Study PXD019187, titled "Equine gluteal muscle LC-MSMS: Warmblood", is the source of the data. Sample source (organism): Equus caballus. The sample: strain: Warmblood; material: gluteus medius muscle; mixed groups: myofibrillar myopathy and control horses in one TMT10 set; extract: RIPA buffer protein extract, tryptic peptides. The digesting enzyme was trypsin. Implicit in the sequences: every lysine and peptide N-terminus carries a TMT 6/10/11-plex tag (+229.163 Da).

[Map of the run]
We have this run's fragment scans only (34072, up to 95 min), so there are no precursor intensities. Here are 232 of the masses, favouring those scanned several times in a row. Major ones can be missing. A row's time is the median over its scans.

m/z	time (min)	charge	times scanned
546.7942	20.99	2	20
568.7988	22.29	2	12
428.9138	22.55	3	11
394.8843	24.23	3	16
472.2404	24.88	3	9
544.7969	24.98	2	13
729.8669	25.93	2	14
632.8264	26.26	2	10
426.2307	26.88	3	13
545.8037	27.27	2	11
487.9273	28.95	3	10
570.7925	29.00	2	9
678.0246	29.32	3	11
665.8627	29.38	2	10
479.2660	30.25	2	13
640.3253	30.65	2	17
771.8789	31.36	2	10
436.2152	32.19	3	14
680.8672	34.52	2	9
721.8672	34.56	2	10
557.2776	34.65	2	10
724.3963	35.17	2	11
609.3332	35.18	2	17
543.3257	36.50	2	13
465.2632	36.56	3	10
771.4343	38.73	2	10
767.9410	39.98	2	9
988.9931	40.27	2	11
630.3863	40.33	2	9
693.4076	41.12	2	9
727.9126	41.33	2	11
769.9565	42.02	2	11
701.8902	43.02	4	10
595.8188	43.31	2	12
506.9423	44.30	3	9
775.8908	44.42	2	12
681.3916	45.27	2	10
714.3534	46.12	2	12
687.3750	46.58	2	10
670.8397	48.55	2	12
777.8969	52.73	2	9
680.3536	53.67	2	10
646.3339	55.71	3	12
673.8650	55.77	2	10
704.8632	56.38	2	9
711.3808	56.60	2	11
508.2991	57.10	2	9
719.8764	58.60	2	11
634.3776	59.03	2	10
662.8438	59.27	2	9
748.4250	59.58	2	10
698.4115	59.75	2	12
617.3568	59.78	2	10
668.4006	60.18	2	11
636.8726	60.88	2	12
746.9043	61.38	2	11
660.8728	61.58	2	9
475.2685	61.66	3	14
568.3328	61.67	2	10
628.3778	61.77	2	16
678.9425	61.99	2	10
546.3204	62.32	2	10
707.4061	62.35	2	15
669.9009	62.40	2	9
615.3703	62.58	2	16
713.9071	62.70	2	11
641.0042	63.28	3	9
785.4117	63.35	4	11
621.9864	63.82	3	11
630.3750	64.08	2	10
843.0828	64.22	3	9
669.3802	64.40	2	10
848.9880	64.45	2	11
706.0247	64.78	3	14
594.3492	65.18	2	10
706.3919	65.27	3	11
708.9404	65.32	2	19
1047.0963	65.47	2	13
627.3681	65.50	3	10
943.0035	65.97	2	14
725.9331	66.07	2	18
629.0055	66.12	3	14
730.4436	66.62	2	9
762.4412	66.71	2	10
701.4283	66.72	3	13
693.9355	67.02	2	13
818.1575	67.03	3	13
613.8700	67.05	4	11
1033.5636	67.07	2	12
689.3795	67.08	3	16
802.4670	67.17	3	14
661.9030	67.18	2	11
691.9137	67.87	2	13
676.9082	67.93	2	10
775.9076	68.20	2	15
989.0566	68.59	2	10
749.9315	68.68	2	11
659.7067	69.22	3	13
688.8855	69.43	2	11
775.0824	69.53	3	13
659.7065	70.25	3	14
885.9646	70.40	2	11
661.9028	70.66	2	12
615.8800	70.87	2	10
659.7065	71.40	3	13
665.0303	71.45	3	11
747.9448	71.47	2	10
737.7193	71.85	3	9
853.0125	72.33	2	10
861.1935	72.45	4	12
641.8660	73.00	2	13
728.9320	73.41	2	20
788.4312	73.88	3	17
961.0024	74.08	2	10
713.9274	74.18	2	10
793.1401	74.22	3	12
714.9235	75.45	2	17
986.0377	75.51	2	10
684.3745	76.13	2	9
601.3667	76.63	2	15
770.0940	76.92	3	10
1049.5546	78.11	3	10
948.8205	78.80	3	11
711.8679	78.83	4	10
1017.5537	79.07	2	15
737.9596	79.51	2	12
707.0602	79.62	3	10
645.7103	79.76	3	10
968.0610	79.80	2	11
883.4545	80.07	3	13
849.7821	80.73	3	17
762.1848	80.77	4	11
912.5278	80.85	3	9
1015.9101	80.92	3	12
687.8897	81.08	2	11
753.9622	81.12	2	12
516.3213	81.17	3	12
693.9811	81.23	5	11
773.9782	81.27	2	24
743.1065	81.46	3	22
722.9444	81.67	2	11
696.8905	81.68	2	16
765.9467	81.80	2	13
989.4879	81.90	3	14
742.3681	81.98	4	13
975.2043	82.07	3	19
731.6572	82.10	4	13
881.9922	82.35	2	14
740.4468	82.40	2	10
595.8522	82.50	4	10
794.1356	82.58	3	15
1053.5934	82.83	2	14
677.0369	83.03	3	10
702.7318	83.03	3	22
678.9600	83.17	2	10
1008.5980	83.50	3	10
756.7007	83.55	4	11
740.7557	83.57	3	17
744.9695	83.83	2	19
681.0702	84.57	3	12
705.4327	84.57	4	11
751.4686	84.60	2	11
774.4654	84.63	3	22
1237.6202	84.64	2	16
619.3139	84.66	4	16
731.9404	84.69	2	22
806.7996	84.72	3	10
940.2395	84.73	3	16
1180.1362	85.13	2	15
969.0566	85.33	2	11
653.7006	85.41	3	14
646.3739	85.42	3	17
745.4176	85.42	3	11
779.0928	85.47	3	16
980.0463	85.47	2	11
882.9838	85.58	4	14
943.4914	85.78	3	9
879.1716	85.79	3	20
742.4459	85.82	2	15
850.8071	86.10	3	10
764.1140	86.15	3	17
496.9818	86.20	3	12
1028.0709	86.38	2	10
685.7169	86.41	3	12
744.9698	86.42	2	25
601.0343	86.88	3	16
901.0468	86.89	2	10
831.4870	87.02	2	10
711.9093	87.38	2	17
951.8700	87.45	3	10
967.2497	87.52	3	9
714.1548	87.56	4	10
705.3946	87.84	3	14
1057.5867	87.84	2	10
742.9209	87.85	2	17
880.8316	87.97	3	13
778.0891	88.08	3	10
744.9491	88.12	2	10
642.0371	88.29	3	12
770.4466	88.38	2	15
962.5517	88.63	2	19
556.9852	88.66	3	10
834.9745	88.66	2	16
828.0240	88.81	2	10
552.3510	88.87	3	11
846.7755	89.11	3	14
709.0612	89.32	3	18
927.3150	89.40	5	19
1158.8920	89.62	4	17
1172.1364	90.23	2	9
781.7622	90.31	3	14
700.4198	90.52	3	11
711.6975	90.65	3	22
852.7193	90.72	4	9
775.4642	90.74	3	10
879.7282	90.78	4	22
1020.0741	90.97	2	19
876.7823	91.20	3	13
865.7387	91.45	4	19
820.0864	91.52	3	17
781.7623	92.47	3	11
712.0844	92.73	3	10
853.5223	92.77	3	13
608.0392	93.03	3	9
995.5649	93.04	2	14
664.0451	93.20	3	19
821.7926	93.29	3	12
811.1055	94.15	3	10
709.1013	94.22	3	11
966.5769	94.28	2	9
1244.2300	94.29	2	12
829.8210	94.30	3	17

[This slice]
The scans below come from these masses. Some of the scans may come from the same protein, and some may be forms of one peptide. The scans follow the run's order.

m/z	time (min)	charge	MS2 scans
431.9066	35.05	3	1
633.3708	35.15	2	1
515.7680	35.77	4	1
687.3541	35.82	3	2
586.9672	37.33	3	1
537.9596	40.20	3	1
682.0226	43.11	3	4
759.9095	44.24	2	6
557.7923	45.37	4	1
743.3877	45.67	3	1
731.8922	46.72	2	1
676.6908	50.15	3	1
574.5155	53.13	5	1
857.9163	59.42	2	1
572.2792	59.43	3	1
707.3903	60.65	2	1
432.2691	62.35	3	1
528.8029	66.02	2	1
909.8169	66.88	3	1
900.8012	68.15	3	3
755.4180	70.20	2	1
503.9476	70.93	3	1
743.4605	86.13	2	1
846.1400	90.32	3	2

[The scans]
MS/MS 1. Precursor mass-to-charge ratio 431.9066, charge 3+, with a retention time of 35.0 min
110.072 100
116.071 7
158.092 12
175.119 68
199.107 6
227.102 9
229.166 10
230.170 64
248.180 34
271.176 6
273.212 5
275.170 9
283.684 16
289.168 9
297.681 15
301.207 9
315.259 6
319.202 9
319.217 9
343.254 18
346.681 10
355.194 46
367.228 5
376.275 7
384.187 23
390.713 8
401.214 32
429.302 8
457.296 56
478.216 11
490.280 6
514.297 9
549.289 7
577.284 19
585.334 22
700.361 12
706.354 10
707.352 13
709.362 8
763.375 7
Peak assignments: y1+ 175.119, y3+ 401.214, y4+ 514.297, y5+ 585.334, y6+ 700.361, b1+ 343.254, b2+ 457.296, b3++ 297.681, b4++ 355.194, b5++ 390.713, y1-NH3+ 158.092, y3-NH3+ 384.187, b3-NH3++ 289.168, b4-NH3++ 346.681, a1+ 315.259, a2+ 429.302, internal PE-CO 199.107, internal PE 227.102, immonium H 110.072, tag ion 230.170
Leading candidate: LNHDALPER
ID confidence: 0.99
Protein: Alpha-mannosidase (MAN2A2, A0A9L0T8V4)

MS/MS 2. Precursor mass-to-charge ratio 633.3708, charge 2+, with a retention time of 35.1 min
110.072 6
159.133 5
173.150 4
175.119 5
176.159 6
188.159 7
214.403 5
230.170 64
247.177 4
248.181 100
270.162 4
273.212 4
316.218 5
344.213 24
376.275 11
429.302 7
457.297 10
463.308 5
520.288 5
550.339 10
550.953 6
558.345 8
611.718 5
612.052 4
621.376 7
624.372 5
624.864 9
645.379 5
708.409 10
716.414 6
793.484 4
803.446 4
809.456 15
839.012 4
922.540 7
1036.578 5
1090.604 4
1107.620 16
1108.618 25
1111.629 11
Peak assignments: y1+ 376.275, y2+ 463.308, y3+ 550.339, y4+ 621.376, y5+ 708.409, y6+ 809.456, y7+ 922.540, b1+ 344.213, b2+ 457.297, b3+ 558.345, b4+ 645.379, b5+ 716.414, b6+ 803.446, a1+ 316.218, a2+ 429.302, parent-H2O++ 624.372, parent-NH3++ 624.864, tag ion 230.170
Leading candidate: NLTSASSK
ID confidence: 0.99
Protein: Cytosol aminopeptidase (LAP3, A0A3Q2HRL1)

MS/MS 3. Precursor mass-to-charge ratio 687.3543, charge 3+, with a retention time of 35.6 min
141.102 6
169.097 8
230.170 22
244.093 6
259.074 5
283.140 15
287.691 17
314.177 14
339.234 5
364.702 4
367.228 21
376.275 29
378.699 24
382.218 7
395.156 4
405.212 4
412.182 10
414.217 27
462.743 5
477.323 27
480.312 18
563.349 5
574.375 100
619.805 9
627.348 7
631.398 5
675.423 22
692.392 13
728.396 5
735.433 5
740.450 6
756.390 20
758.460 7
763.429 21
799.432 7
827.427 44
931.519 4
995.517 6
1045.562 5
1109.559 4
Peak assignments: y1+ 376.275, y2+ 477.323, y3+ 574.375, y3++ 287.691, y4+ 675.423, b1+ 367.228, b2+ 480.312, b3+ 627.348, b3++ 314.177, b4+ 756.390, b4++ 378.699, b5+ 827.427, b5++ 414.217, b6++ 462.743, b7+ 995.517, b8+ 1109.559, b9++ 619.805, y5-CH4SO+ 758.460, b3-CH4SO+ 563.349, b4-CH4SO+ 692.392, b5-CH4SO+ 763.429, b5-H2O++ 405.212, b7-CH4SO+ 931.519, b8-CH4SO+ 1045.562, a1+ 339.234, a4+ 728.396, a5+ 799.432, internal AP-CO 141.102, internal AP 169.097, internal NE 244.093, internal PAN 283.140, internal PANE 412.182, tag ion 230.170
Leading candidate: HLM(ox)EAPANEM(ox)TPTK
ID confidence: 0.99
Protein: Cytosol aminopeptidase (LAP3, A0A3Q2HRL1)

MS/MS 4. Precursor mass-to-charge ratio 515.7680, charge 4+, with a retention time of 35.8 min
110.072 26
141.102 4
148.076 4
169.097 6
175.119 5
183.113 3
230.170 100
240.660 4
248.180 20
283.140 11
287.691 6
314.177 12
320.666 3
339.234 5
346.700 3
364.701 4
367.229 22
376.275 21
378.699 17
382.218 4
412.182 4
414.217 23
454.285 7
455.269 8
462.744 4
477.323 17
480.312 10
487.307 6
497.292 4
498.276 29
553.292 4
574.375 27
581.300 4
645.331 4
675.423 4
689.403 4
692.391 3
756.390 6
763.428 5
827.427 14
Same neutral mass as scan 3, in a different charge state and at about the same time. The peaks in common include scan 3's b5+, b5++, b6++, y1+, y2+, y3+, y3++ and y4+.
Peak assignments: y1+ 376.275, y2+ 477.323, y3+ 574.375, y3++ 287.691, y4+ 675.423, b1+ 367.229, b2+ 480.312, b2++ 240.660, b3++ 314.177, b4+ 756.390, b4++ 378.699, b5+ 827.427, b5++ 414.217, b6++ 462.744, b4-CH4SO+ 692.391, b5-CH4SO+ 763.428, a1+ 339.234, internal AP-CO 141.102, internal AP 169.097, internal PAN 283.140, internal PANE 412.182, immonium H 110.072, tag ion 230.170
Leading candidate: HLM(ox)EAPANEM(ox)TPTK
ID confidence: 0.99
Protein: Cytosol aminopeptidase (LAP3, A0A3Q2HRL1)

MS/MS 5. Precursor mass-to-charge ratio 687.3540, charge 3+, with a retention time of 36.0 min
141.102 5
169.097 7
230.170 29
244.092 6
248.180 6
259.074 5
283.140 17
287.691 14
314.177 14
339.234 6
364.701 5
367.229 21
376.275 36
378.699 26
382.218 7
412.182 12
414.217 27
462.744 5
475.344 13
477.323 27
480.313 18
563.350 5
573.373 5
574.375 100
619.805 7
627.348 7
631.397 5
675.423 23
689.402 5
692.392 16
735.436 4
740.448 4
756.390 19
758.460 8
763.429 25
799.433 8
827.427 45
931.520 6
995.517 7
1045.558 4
The same precursor as scan 3 and at about the same time. The peaks in common include that scan's b6++, b7+, b9++, y1+, y2+, y3+, y3++ and y4+.
Peak assignments: y1+ 376.275, y2+ 477.323, y3+ 574.375, y3++ 287.691, y4+ 675.423, b1+ 367.229, b2+ 480.313, b3+ 627.348, b3++ 314.177, b4+ 756.390, b4++ 378.699, b5+ 827.427, b5++ 414.217, b6++ 462.744, b7+ 995.517, b9++ 619.805, y5-CH4SO+ 758.460, b3-CH4SO+ 563.350, b4-CH4SO+ 692.392, b5-CH4SO+ 763.429, b7-CH4SO+ 931.520, b8-CH4SO+ 1045.558, a1+ 339.234, a5+ 799.433, internal AP-CO 141.102, internal AP 169.097, internal NE 244.092, internal PAN 283.140, internal PANE 412.182, tag ion 230.170
Leading candidate: HLM(ox)EAPANEM(ox)TPTK
ID confidence: 0.99
Protein: Cytosol aminopeptidase (LAP3, A0A3Q2HRL1)

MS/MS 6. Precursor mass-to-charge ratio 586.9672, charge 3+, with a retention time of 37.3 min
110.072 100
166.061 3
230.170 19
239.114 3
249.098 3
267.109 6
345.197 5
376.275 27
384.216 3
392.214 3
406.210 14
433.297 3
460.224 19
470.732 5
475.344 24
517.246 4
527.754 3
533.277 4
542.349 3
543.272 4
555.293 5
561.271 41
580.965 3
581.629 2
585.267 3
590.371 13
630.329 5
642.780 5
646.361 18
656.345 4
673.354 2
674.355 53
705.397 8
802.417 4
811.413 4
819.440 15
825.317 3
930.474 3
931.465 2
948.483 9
Peak assignments: y1+ 376.275, y2+ 475.344, y3+ 590.371, y4+ 705.397, y5+ 819.440, y6+ 948.483, y7++ 543.272, b1+ 345.197, b2+ 460.224, b3+ 561.271, b4+ 674.355, b5+ 811.413, b5++ 406.210, b6++ 470.732, b7++ 527.754, b8++ 585.267, b9++ 642.780, y5-NH3+ 802.417, y6-H2O+ 930.474, y6-NH3+ 931.465, b4-H2O+ 656.345, a3+ 533.277, a4+ 646.361, parent-H2O+++ 580.965, internal HE-CO 239.114, internal HE-H2O 249.098, internal HE 267.109, immonium H 110.072, tag ion 230.170
Leading candidate: DDTIHENDDVK
ID confidence: 0.99
Protein: Cytochrome b-c1 complex subunit 7 (UQCRB, F6Z0Q3)

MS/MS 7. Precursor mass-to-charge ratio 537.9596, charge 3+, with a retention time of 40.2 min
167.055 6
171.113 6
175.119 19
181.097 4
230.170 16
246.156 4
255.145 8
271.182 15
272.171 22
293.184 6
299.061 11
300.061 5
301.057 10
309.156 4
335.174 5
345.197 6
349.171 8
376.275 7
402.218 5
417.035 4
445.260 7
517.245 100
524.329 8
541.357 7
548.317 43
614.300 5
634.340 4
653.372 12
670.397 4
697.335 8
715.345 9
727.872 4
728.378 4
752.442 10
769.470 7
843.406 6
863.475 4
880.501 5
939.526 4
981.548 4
Peak assignments: y1+ 175.119, y2+ 272.171, y4+ 541.357, y4++ 271.182, y5+ 670.397, y6+ 769.470, y9++ 548.317, y11++ 634.340, b1+ 345.197, b2+ 402.218, b3+ 517.245, b4+ 614.300, b5+ 715.345, b6+ 843.406, y2-NH3+ 255.145, y4-NH3+ 524.329, y5-NH3+ 653.372, y6-NH3+ 752.442, y7-NH3+ 880.501, y8-NH3+ 981.548, b5-H2O+ 697.335, tag ion 230.170
Leading candidate: DGDPTQVELRPR
ID confidence: 0.99
Protein: Voltage-dependent L-type calcium channel subunit alpha (CACNA1S, A0A9L0TDV1)

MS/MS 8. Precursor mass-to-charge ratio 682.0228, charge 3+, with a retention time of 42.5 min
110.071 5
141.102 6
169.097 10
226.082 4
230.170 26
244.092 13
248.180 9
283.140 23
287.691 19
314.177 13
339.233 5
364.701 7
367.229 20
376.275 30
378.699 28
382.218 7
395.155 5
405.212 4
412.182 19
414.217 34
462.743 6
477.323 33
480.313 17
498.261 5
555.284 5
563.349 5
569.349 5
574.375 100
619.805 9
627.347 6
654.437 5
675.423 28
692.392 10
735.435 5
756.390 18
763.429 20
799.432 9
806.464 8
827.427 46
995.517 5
Against scan 5, this peptide measures about 15.99 Da lighter. Shared peaks include scan 5's b6++, b7+, b9++, y1+, y2+, y3+, y3++ and y4+.
Peak assignments: y1+ 376.275, y2+ 477.323, y3+ 574.375, y3++ 287.691, y4+ 675.423, y5+ 806.464, b1+ 367.229, b2+ 480.313, b3+ 627.347, b3++ 314.177, b4+ 756.390, b4++ 378.699, b5+ 827.427, b5++ 414.217, b6++ 462.743, b7+ 995.517, b7++ 498.261, b8++ 555.284, b9++ 619.805, b3-CH4SO+ 563.349, b4-CH4SO+ 692.392, b5-CH4SO+ 763.429, b5-H2O++ 405.212, a1+ 339.233, a5+ 799.432, internal AP-CO 141.102, internal AP 169.097, internal NE-H2O 226.082, internal NE 244.092, internal PAN 283.140, internal PANE 412.182, immonium H 110.071, tag ion 230.170
Leading candidate: HLM(ox)EAPANEMTPTK
ID confidence: 0.99
Protein: Cytosol aminopeptidase (LAP3, A0A3Q2HRL1)

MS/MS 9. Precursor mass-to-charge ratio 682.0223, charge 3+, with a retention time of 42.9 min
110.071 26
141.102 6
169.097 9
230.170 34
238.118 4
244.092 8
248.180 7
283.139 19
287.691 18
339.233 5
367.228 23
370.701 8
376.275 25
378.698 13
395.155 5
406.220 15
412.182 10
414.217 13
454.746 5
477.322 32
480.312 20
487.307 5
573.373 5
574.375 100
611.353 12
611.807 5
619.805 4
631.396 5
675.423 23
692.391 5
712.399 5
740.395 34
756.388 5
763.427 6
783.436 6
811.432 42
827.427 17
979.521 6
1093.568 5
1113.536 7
The same precursor as scan 8 and at about the same time. A modification may sit on another residue here, which would move the fragments between the two sites. The peaks in common include that scan's b1+, b2+, y1+, y2+, y3+, y3++ and y4+.
Peak assignments: y1+ 376.275, y2+ 477.322, y3+ 574.375, y3++ 287.691, y4+ 675.423, b1+ 367.228, b2+ 480.312, b3+ 611.353, b4+ 740.395, b4++ 370.701, b5+ 811.432, b5++ 406.220, b6++ 454.746, b7+ 979.521, b8+ 1093.568, b9++ 611.807, a1+ 339.233, a4+ 712.399, a5+ 783.436, internal AP-CO 141.102, internal AP 169.097, internal NE 244.092, internal PAN 283.139, internal PANE 412.182, immonium H 110.071, tag ion 230.170
Leading candidate: HLMEAPANEM(ox)TPTK
ID confidence: 0.99
Protein: Cytosol aminopeptidase (LAP3, A0A3Q2HRL1)

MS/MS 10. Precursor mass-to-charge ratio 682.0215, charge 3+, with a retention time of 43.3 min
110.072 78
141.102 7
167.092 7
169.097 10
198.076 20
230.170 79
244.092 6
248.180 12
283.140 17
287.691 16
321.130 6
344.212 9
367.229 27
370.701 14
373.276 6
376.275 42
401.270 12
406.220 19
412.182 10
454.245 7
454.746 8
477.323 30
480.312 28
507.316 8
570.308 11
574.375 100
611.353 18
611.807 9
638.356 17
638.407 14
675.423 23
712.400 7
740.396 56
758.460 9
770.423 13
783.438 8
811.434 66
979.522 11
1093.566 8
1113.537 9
Same precursor as scan 9 and at about the same time. Shared peaks include scan 9's b7+, b8+, b9++, y1+, y2+, y3+, y3++ and y4+.
Peak assignments: y1+ 376.275, y2+ 477.323, y3+ 574.375, y3++ 287.691, y4+ 675.423, b1+ 367.229, b2+ 480.312, b3+ 611.353, b4+ 740.396, b4++ 370.701, b5+ 811.434, b5++ 406.220, b6++ 454.746, b7+ 979.522, b8+ 1093.566, b9++ 611.807, y5-CH4SO+ 758.460, a4+ 712.400, a5+ 783.438, internal AP-CO 141.102, internal AP 169.097, internal NE 244.092, internal PAN 283.140, internal PANE 412.182, immonium H 110.072, tag ion 230.170
Leading candidate: HLMEAPANEM(ox)TPTK
ID confidence: 0.99
Protein: Cytosol aminopeptidase (LAP3, A0A3Q2HRL1)

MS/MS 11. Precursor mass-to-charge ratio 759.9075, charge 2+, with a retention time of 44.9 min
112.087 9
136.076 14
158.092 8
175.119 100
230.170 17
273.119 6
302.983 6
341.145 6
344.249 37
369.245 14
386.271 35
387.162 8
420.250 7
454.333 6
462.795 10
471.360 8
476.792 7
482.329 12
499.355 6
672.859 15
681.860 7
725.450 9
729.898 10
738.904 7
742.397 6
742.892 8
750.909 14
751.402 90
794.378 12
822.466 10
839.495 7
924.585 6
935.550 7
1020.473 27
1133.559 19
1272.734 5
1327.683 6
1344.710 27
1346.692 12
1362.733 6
Peak assignments: y1+ 175.119, y6+ 794.378, y8+ 1020.473, y9+ 1133.559, b1+ 386.271, b2+ 499.355, b4+ 725.450, b5+ 839.495, b5++ 420.250, b6++ 476.792, b9+ 1344.710, b9++ 672.859, y1-NH3+ 158.092, y2-NH3+ 273.119, y3-NH3+ 387.162, b2-NH3+ 482.329, b5-NH3+ 822.466, b6-NH3+ 935.550, b9-NH3+ 1327.683, a2+ 471.360, parent-H2O++ 750.909, parent-NH3++ 751.402, internal PEN 341.145, immonium R-NH3 112.087, immonium Y 136.076, tag ion 230.170
Leading candidate: RLPENLYNDR
ID confidence: 0.99
Protein: Cytochrome b-c1 complex subunit 7 (UQCRB, F6Z0Q3)

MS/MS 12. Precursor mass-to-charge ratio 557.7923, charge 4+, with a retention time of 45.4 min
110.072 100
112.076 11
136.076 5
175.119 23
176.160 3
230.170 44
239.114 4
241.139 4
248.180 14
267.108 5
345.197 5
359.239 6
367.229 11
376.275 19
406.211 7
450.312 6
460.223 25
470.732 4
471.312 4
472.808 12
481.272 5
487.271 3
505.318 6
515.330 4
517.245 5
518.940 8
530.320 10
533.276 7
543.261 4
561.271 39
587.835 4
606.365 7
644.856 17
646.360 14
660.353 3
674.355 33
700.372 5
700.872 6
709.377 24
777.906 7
Compared with scan 6, this peptide measures about 469.26 Da heavier. The peaks in common include that scan's b1+, b2+, b3+, b4+, b5++ and b6++. Moved by the same mass, divided by the ion's charge: that scan's y7++ to 777.906 (y11++ here).
Peak assignments: y1+ 175.119, y3+ 359.239, y6++ 472.808, y7++ 530.320, y8++ 587.835, y9++ 644.856, y10++ 709.377, y11++ 777.906, y11+++ 518.940, b1+ 345.197, b2+ 460.223, b3+ 561.271, b4+ 674.355, b5++ 406.211, b6++ 470.732, y10-H2O++ 700.372, b3-H2O+ 543.261, a3+ 533.276, a4+ 646.360, internal HE-CO 239.114, internal HE 267.108, immonium H 110.072, tag ion 230.170, y10-H2O++ iso1 700.872
Leading candidate: DDTIHENDDVKEAIR
ID confidence: 0.99
Protein: Cytochrome b-c1 complex subunit 7 (UQCRB, F6Z0Q3)

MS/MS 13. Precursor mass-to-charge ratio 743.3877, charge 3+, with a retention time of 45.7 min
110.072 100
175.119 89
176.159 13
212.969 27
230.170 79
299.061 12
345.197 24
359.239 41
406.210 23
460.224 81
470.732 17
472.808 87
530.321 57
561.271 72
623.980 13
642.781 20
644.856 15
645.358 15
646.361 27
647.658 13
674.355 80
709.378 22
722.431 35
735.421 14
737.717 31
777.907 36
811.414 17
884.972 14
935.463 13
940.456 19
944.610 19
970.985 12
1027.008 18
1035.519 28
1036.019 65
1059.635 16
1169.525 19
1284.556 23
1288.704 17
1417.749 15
The same neutral mass as scan 12, at another charge and at about the same time. Recurring here: that scan's b6++, y1+, y3+, y6++, y7++, y9++, y10++ and y11++.
Peak assignments: y1+ 175.119, y3+ 359.239, y6+ 944.610, y6++ 472.808, y7+ 1059.635, y7++ 530.321, y9+ 1288.704, y9++ 644.856, y10+ 1417.749, y10++ 709.378, y11++ 777.907, y13++ 884.972, b1+ 345.197, b2+ 460.224, b3+ 561.271, b4+ 674.355, b5+ 811.414, b5++ 406.210, b6+ 940.456, b6++ 470.732, b8+ 1169.525, b9+ 1284.556, b9++ 642.781, b12++ 935.463, b13++ 970.985, a4+ 646.361, parent-NH3+++ 737.717, immonium H 110.072, tag ion 230.170, y9++ iso1 645.358
Leading candidate: DDTIHENDDVKEAIR
ID confidence: 0.99
Protein: Cytochrome b-c1 complex subunit 7 (UQCRB, F6Z0Q3)

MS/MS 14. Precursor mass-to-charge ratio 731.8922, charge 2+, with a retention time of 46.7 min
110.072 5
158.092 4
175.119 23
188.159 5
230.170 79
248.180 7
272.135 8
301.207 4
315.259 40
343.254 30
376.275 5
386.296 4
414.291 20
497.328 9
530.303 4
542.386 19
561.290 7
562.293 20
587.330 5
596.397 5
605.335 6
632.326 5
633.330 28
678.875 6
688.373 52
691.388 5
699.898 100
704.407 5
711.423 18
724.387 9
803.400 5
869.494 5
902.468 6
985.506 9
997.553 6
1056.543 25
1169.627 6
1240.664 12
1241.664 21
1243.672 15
Peak assignments: y1+ 175.119, y4+ 530.303, y6+ 688.373, y7+ 803.400, y8+ 902.468, b1+ 343.254, b2+ 414.291, y1-NH3+ 158.092, y2-NH3+ 272.135, y9-CH4SO+ 985.506, y10-CH4SO+ 1056.543, b3-CH4SO+ 497.328, b4-CH4SO+ 596.397, b5-CH4SO+ 711.423, b7-CH4SO+ 869.494, b8-CH4SO+ 997.553, a1+ 315.259, a2+ 386.296, parent-CH4SO++ 699.898, tag ion 230.170
Leading candidate: IAM(ox)VDGTQINR
ID confidence: 0.99
Protein: Voltage-dependent L-type calcium channel subunit alpha (CACNA1S, A0A9L0TDV1)

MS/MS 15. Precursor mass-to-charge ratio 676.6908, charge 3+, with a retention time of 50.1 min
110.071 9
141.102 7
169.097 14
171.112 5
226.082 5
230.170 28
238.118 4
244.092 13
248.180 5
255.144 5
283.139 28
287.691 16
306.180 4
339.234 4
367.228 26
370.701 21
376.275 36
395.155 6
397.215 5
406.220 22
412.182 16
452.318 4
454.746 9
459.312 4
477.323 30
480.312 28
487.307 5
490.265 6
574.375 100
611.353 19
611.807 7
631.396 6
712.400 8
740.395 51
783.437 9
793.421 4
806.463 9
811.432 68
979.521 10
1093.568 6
Compared with scan 10, the neutral mass is about 15.99 Da lighter. Recurring here: that scan's b6++, b7+, b8+, b9++, y1+, y2+, y3+ and y3++.
Peak assignments: y1+ 376.275, y2+ 477.323, y3+ 574.375, y3++ 287.691, y5+ 806.463, b1+ 367.228, b2+ 480.312, b3+ 611.353, b3++ 306.180, b4+ 740.395, b4++ 370.701, b5+ 811.432, b5++ 406.220, b6++ 454.746, b7+ 979.521, b7++ 490.265, b8+ 1093.568, b9++ 611.807, y2-H2O+ 459.312, b5-H2O+ 793.421, b5-H2O++ 397.215, a1+ 339.234, a2+ 452.318, a4+ 712.400, a5+ 783.437, internal AP-CO 141.102, internal AP 169.097, internal NE-H2O 226.082, internal NE 244.092, internal PAN 283.139, internal PANE 412.182, immonium H 110.071, tag ion 230.170
Leading candidate: HLMEAPANEMTPTK
ID confidence: 0.99
Protein: Cytosol aminopeptidase (LAP3, A0A3Q2HRL1)

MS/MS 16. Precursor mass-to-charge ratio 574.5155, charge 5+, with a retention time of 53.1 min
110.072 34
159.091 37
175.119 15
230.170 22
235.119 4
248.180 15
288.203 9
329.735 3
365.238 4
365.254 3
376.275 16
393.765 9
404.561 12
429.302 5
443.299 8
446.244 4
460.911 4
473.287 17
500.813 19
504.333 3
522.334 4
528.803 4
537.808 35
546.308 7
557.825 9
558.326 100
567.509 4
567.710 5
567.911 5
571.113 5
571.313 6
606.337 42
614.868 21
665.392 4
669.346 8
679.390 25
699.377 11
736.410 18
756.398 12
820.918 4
Peak assignments: y1+ 175.119, y2+ 288.203, y6++ 473.287, y7++ 537.808, y8++ 606.337, y8+++ 404.561, y9++ 699.377, y10++ 756.398, y11++ 820.918, b2++ 329.735, b3++ 365.254, b4++ 393.765, b5++ 443.299, b6++ 500.813, b7++ 558.326, b8++ 614.868, b9++ 679.390, b10++ 736.410, y7-H2O++ 528.803, parent-NH3^5 571.113, immonium H 110.072, immonium W 159.091, tag ion 230.170, parent-NH3^5 iso1 571.313
Leading candidate: KAAGVDDLENWHEGKENIR
ID confidence: 0.99
Protein: Cytosol aminopeptidase (LAP3, A0A3Q2HRL1)

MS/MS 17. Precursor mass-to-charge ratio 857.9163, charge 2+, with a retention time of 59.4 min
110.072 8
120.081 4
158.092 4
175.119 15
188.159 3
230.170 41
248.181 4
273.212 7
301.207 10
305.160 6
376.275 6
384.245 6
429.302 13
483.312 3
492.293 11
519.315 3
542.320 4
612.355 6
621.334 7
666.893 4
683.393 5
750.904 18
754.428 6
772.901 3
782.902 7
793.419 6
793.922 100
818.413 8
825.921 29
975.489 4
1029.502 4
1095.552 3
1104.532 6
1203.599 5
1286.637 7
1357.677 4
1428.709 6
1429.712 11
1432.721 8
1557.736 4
Peak assignments: y1+ 175.119, y4+ 492.293, y5+ 621.334, b1+ 301.207, y1-NH3+ 158.092, y2-NH3+ 305.160, y9-CH4SO+ 975.489, y10-CH4SO+ 1104.532, y11-CH4SO+ 1203.599, b2-CH4SO+ 384.245, b3-CH4SO+ 483.312, b4-CH4SO+ 612.355, b5-CH4SO+ 683.393, b6-CH4SO+ 754.428, a1+ 273.212, a3+ 519.315, parent-CH4SO++ 825.921, immonium F 120.081, tag ion 230.170
Leading candidate: AM(ox)VEAAM(ox)EEGIFR
ID confidence: 0.90
Protein: Voltage-dependent L-type calcium channel subunit alpha (CACNA1S, A0A9L0TDV1)

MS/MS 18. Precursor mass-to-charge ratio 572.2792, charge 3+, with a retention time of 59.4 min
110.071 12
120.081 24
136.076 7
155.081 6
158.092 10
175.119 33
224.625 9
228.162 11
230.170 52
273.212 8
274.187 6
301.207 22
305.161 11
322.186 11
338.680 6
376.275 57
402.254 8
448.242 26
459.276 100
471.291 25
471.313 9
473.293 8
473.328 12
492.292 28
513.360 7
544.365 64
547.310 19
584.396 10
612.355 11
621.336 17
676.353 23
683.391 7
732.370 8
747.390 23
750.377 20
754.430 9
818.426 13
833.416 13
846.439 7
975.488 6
The same neutral mass as scan 17, at another charge and at about the same time. Recurring here: scan 17's b1+, y1+, y4+ and y5+.
Peak assignments: y1+ 175.119, y2+ 322.186, y4+ 492.292, y5+ 621.336, y6+ 750.377, b1+ 301.207, b2+ 448.242, b3+ 547.310, b4+ 676.353, b5+ 747.390, b6+ 818.426, y1-NH3+ 158.092, y2-NH3+ 305.161, y6-H2O+ 732.370, y7-CH4SO+ 833.416, y9-CH4SO+ 975.488, b4-CH4SO+ 612.355, b5-CH4SO+ 683.391, b6-CH4SO+ 754.430, a1+ 273.212, immonium F 120.081, tag ion 230.170
Leading candidate: AM(ox)VEAAM(ox)EEGIFR
ID confidence: 0.99
Protein: Voltage-dependent L-type calcium channel subunit alpha (CACNA1S, A0A9L0TDV1)

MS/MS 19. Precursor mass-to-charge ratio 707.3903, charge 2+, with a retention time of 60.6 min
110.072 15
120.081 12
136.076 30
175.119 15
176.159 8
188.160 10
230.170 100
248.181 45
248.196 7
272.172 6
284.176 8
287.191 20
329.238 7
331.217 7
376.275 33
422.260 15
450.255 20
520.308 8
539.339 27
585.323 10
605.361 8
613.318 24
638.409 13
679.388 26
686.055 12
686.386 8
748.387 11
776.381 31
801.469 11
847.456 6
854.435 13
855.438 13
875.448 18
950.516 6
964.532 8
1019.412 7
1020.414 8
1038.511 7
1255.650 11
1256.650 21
Peak assignments: y1+ 376.275, y2+ 539.339, y3+ 638.409, y4+ 801.469, y5+ 964.532, b1+ 287.191, b2+ 450.255, b3+ 613.318, b4+ 776.381, b5+ 875.448, b6+ 1038.511, a2+ 422.260, a3+ 585.323, a4+ 748.387, a5+ 847.456, immonium Y 136.076, tag ion 230.170
Leading candidate: GYYYVYK
ID confidence: 0.99
Protein: Voltage-dependent L-type calcium channel subunit alpha (CACNA1S, A0A9L0TDV1)

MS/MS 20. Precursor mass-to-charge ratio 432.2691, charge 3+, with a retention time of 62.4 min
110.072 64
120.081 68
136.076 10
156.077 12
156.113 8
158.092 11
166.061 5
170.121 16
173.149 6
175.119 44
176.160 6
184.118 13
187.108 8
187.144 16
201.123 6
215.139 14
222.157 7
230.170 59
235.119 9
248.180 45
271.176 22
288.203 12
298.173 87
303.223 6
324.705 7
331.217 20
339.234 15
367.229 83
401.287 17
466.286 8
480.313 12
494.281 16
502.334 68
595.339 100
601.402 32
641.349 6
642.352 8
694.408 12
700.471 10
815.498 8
Peak assignments: y1+ 175.119, y2+ 288.203, y3+ 401.287, y4+ 502.334, y5+ 601.402, y6+ 700.471, y7+ 815.498, b1+ 367.229, b1++ 184.118, b2+ 480.313, b3+ 595.339, b3++ 298.173, b4+ 694.408, y1-NH3+ 158.092, y2-NH3+ 271.176, a1+ 339.234, internal TL-CO 187.144, internal VT 201.123, internal TL 215.139, immonium H 110.072, tag ion 230.170
Leading candidate: HLDVVTLLR
ID confidence: 0.99
Protein: Voltage-dependent L-type calcium channel subunit alpha (CACNA1S, A0A9L0TDV1)

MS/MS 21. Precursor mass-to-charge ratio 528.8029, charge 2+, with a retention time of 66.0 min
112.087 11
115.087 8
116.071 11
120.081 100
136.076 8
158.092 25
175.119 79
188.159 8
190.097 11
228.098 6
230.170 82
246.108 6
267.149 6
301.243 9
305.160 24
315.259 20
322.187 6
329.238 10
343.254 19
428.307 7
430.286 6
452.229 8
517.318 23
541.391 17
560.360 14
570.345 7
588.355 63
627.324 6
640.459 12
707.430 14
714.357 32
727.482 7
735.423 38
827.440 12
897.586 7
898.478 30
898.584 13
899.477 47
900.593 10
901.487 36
Peak assignments: y1+ 175.119, y2+ 322.187, y5+ 627.324, y6+ 714.357, b1+ 343.254, b2+ 430.286, b3+ 517.318, b4+ 588.355, b5+ 735.423, y1-NH3+ 158.092, y2-NH3+ 305.160, y3-NH3+ 452.229, b4-H2O+ 570.345, a1+ 315.259, a4+ 560.360, a5+ 707.430, internal SSA-H2O 228.098, internal SSA 246.108, immonium R-NH3 112.087, immonium F 120.081, tag ion 230.170
Leading candidate: ISSAFFR
ID confidence: 0.99
Protein: Voltage-dependent L-type calcium channel subunit alpha (CACNA1S, A0A9L0TDV1)

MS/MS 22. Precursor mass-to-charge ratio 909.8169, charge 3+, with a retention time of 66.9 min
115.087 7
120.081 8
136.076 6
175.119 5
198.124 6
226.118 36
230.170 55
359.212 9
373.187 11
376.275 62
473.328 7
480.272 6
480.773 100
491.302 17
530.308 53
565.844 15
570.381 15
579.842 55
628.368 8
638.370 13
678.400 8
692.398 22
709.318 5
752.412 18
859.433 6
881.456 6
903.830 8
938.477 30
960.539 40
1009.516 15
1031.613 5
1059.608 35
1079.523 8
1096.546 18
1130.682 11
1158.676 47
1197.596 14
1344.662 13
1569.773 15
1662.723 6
Peak assignments: y1+ 376.275, y2+ 491.302, y3+ 638.370, y4+ 752.412, y5+ 881.456, y6+ 938.477, y7+ 1009.516, y8+ 1096.546, y9+ 1197.596, y10+ 1344.662, y12+ 1569.773, b1+ 359.212, b4+ 960.539, b4++ 480.773, b5+ 1059.608, b5++ 530.308, b6+ 1158.676, b6++ 579.842, b7++ 628.368, b8++ 692.398, y8-NH3+ 1079.523, a5+ 1031.613, a6+ 1130.682, internal PQ-CO 198.124, internal PQ 226.118, internal PQF 373.187, immonium F 120.081, tag ion 230.170
Leading candidate: EKEDVVPQFTSAGENFDK
ID confidence: 0.99
Protein: Cytosol aminopeptidase (LAP3, A0A3Q2HRL1)

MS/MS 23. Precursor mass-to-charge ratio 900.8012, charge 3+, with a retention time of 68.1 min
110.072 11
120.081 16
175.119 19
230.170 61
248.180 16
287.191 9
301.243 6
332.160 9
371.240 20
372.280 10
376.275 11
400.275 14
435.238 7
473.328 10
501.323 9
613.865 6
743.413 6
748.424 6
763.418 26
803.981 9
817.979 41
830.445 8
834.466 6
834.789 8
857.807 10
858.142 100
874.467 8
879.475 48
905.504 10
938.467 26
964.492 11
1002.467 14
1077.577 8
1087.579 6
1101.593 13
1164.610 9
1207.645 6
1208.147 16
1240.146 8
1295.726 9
Peak assignments: y1+ 175.119, y3+ 435.238, b1+ 287.191, b2+ 400.275, b3+ 501.323, b5+ 763.418, b8+ 964.492, b9+ 1077.577, b10+ 1164.610, b12++ 817.979, y3-CH4SO+ 371.240, y9-CH4SO+ 1002.467, a2+ 372.280, a3+ 473.328, parent-CH4SO+++ 879.475, immonium F 120.081, tag ion 230.170
Leading candidate: GITFDSGGISIKPSANM(ox)DLM(ox)R
ID confidence: 0.99
Protein: Cytosol aminopeptidase (LAP3, A0A3Q2HRL1)

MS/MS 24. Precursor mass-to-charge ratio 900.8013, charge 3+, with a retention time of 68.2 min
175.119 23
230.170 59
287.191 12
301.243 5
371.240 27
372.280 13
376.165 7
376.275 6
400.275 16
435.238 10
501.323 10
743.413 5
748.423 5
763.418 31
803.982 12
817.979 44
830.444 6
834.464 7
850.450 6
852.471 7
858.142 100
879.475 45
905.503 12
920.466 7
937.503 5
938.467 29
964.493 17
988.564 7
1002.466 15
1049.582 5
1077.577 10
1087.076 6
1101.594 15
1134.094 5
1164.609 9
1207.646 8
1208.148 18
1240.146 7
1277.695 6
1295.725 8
The same precursor as scan 23 and at about the same time. The peaks in common include scan 23's b3+, b5+, b8+, b9+, b10+, b12++, y1+ and y3+.
Peak assignments: y1+ 175.119, y3+ 435.238, b1+ 287.191, b2+ 400.275, b3+ 501.323, b5+ 763.418, b6+ 850.450, b8+ 964.493, b9+ 1077.577, b10+ 1164.609, b11+ 1277.695, b12++ 817.979, y3-CH4SO+ 371.240, y9-CH4SO+ 1002.466, a2+ 372.280, a9+ 1049.582, parent-CH4SO+++ 879.475, tag ion 230.170
Leading candidate: GITFDSGGISIKPSANM(ox)DLM(ox)R
ID confidence: 0.99
Protein: Cytosol aminopeptidase (LAP3, A0A3Q2HRL1)

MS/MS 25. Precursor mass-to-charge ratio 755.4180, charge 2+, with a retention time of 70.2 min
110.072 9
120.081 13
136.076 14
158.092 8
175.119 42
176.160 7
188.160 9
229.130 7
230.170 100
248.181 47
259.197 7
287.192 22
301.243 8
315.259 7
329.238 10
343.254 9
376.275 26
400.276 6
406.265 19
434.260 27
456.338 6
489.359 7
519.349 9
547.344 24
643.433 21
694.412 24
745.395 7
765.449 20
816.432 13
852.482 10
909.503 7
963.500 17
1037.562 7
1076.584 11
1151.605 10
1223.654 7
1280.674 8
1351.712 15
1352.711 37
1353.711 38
Peak assignments: y1+ 175.119, y7+ 745.395, y8+ 816.432, y9+ 963.500, y10+ 1076.584, y11+ 1223.654, b1+ 287.192, b2+ 434.260, b3+ 547.344, b4+ 694.412, b5+ 765.449, b6+ 852.482, b7+ 909.503, b8+ 1037.562, b9+ 1151.605, y1-NH3+ 158.092, y2-NH3+ 229.130, a1+ 259.197, a2+ 406.265, a3+ 519.349, immonium F 120.081, tag ion 230.170
Leading candidate: GFLFASGQNLAR
ID confidence: 0.99
Protein: Cytosol aminopeptidase (LAP3, A0A3Q2HRL1)

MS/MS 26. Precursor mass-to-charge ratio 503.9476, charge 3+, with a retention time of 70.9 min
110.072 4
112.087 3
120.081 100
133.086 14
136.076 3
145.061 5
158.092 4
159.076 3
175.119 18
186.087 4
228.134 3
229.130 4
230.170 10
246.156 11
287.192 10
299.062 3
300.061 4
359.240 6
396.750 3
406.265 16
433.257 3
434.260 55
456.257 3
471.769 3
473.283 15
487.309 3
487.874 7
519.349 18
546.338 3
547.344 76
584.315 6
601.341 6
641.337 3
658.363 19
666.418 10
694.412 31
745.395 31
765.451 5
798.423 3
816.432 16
The same neutral mass as scan 25, in a different charge state. Recurring here: that scan's b1+, b2+, b3+, b4+, b5+, y1+, y7+ and y8+.
Peak assignments: y1+ 175.119, y2+ 246.156, y3+ 359.240, y4+ 473.283, y5+ 601.341, y6+ 658.363, y7+ 745.395, y8+ 816.432, b1+ 287.192, b2+ 434.260, b3+ 547.344, b4+ 694.412, b5+ 765.451, y1-NH3+ 158.092, y2-NH3+ 229.130, y4-NH3+ 456.257, y5-NH3+ 584.315, y6-NH3+ 641.337, y8-H2O+ 798.423, a2+ 406.265, a3+ 519.349, a4+ 666.418, internal SG 145.061, internal AS 159.076, internal GQ 186.087, internal NL 228.134, immonium R-NH3 112.087, immonium F 120.081, tag ion 230.170
Leading candidate: GFLFASGQNLAR
ID confidence: 0.99
Protein: Cytosol aminopeptidase (LAP3, A0A3Q2HRL1)

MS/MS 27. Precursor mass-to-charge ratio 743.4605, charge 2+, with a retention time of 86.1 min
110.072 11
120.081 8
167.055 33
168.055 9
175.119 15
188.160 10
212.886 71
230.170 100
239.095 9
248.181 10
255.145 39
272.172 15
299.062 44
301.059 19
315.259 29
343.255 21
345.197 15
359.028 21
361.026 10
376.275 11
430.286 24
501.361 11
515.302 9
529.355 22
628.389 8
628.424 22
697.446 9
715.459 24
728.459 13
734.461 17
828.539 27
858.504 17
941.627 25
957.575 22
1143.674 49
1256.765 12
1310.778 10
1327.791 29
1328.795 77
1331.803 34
Peak assignments: y1+ 175.119, y2+ 272.172, y8+ 858.504, y9+ 957.575, y11+ 1143.674, b1+ 343.255, b2+ 430.286, b3+ 529.355, b4+ 628.424, b5+ 715.459, b6+ 828.539, b7+ 941.627, y2-NH3+ 255.145, b5-H2O+ 697.446, a1+ 315.259, a3+ 501.361, parent-H2O++ 734.461, tag ion 230.170
Leading candidate: LSVVSLLVSSPR
ID confidence: 0.99
Protein: Alpha-mannosidase (MAN2A2, A0A9L0T8V4)

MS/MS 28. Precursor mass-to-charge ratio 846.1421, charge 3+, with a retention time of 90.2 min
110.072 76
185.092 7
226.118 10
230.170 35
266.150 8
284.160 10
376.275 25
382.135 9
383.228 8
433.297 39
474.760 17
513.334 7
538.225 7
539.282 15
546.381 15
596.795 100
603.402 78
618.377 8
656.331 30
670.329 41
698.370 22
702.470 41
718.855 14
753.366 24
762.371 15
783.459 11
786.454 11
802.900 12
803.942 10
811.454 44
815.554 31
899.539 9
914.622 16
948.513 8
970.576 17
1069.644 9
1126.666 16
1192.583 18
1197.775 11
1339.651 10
Peak assignments: y1+ 376.275, y2+ 433.297, y3+ 546.381, y4+ 603.402, y5+ 702.470, y6+ 815.554, y7+ 914.622, y10+ 1197.775, b4+ 698.370, b5+ 811.454, b6+ 948.513, b6++ 474.760, b7++ 539.282, b8+ 1192.583, b8++ 596.795, b9+ 1339.651, b9++ 670.329, b10++ 718.855, b11++ 762.371, y13-NH3++ 786.454, b11-H2O++ 753.366, b12-H2O++ 802.900, a5+ 783.459, internal PS 185.092, internal PSV-H2O 266.150, internal PSV 284.160, internal HED 382.135, internal PSVV 383.228, immonium H 110.072, tag ion 230.170
Leading candidate: TFYGLHEDFPSVVLVGLGK
ID confidence: 0.99
Protein: Cytosol aminopeptidase (LAP3, A0A3Q2HRL1)

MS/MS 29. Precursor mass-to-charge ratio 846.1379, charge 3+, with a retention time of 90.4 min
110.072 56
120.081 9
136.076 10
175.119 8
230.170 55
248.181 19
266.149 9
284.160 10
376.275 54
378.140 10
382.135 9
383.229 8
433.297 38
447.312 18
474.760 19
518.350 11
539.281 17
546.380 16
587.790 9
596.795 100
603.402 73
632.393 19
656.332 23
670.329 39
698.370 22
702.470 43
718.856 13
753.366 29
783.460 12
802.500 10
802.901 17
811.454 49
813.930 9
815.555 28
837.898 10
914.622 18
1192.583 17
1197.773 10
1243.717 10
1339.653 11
Same precursor as scan 28 and at about the same time. Shared peaks include that scan's y1+, y2+, y3+, y4+, y5+, y6+, y7+ and y10+.
Peak assignments: y1+ 376.275, y2+ 433.297, y3+ 546.380, y4+ 603.402, y5+ 702.470, y6+ 815.555, y7+ 914.622, y10+ 1197.773, b4+ 698.370, b5+ 811.454, b6++ 474.760, b7++ 539.281, b8+ 1192.583, b8++ 596.795, b9+ 1339.653, b9++ 670.329, b10++ 718.856, b8-H2O++ 587.790, b11-H2O++ 753.366, b12-H2O++ 802.901, a5+ 783.460, internal PSV-H2O 266.149, internal PSV 284.160, internal HED 382.135, internal PSVV 383.229, immonium H 110.072, immonium F 120.081, immonium Y 136.076, tag ion 230.170
Leading candidate: TFYGLHEDFPSVVLVGLGK
ID confidence: 0.99
Protein: Cytosol aminopeptidase (LAP3, A0A3Q2HRL1)

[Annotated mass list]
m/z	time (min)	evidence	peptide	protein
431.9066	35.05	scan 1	LNHDALPER	MAN2A2
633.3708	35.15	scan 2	NLTSASSK	LAP3
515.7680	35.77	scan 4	HLM(ox)EAPANEM(ox)TPTK	LAP3
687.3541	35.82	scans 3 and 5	HLM(ox)EAPANEM(ox)TPTK	LAP3
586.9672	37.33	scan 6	DDTIHENDDVK	UQCRB
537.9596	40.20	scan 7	DGDPTQVELRPR	CACNA1S
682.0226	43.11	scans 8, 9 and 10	HLMEAPANEM(ox)TPTK	LAP3
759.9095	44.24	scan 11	RLPENLYNDR	UQCRB
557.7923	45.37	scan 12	DDTIHENDDVKEAIR	UQCRB
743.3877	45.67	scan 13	DDTIHENDDVKEAIR	UQCRB
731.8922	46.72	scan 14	IAM(ox)VDGTQINR	CACNA1S
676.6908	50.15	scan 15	HLMEAPANEMTPTK	LAP3
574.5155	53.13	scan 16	KAAGVDDLENWHEGKENIR	LAP3
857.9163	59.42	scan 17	AM(ox)VEAAM(ox)EEGIFR	CACNA1S
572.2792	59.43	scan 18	AM(ox)VEAAM(ox)EEGIFR	CACNA1S
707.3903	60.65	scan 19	GYYYVYK	CACNA1S
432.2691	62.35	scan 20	HLDVVTLLR	CACNA1S
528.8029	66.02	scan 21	ISSAFFR	CACNA1S
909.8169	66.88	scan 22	EKEDVVPQFTSAGENFDK	LAP3
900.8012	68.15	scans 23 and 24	GITFDSGGISIKPSANM(ox)DLM(ox)R	LAP3
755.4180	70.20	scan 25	GFLFASGQNLAR	LAP3
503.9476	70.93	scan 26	GFLFASGQNLAR	LAP3
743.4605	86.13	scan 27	LSVVSLLVSSPR	MAN2A2
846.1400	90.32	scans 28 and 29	TFYGLHEDFPSVVLVGLGK	LAP3

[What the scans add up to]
- Scans 1 and 27: 2 peptides of Alpha-mannosidase (MAN2A2, A0A9L0T8V4). These scans cover residues 685-693 and 716-727 of its 1205 residues.
- Scans 2, 3, 4, 5, 8, 9, 10, 15, 16, 22, 23, 24, 25, 26, 28 and 29: 7 peptides of Cytosol aminopeptidase (LAP3, A0A3Q2HRL1). These scans cover residues 70-87, 111-148, 215-240, 248-255 and 309-329 of its 545 residues.
- Scans 6, 11, 12 and 13: 3 peptides of Cytochrome b-c1 complex subunit 7 (UQCRB, F6Z0Q3). These scans cover residues 3-27 of its 76 residues.
- Scans 7, 14, 17, 18, 19, 20 and 21: 6 peptides of Voltage-dependent L-type calcium channel subunit alpha (CACNA1S, A0A9L0TDV1). These scans cover residues 1011-1029, 1271-1277, 1333-1343, 1460-1468 and 1628-1640 of its 1913 residues.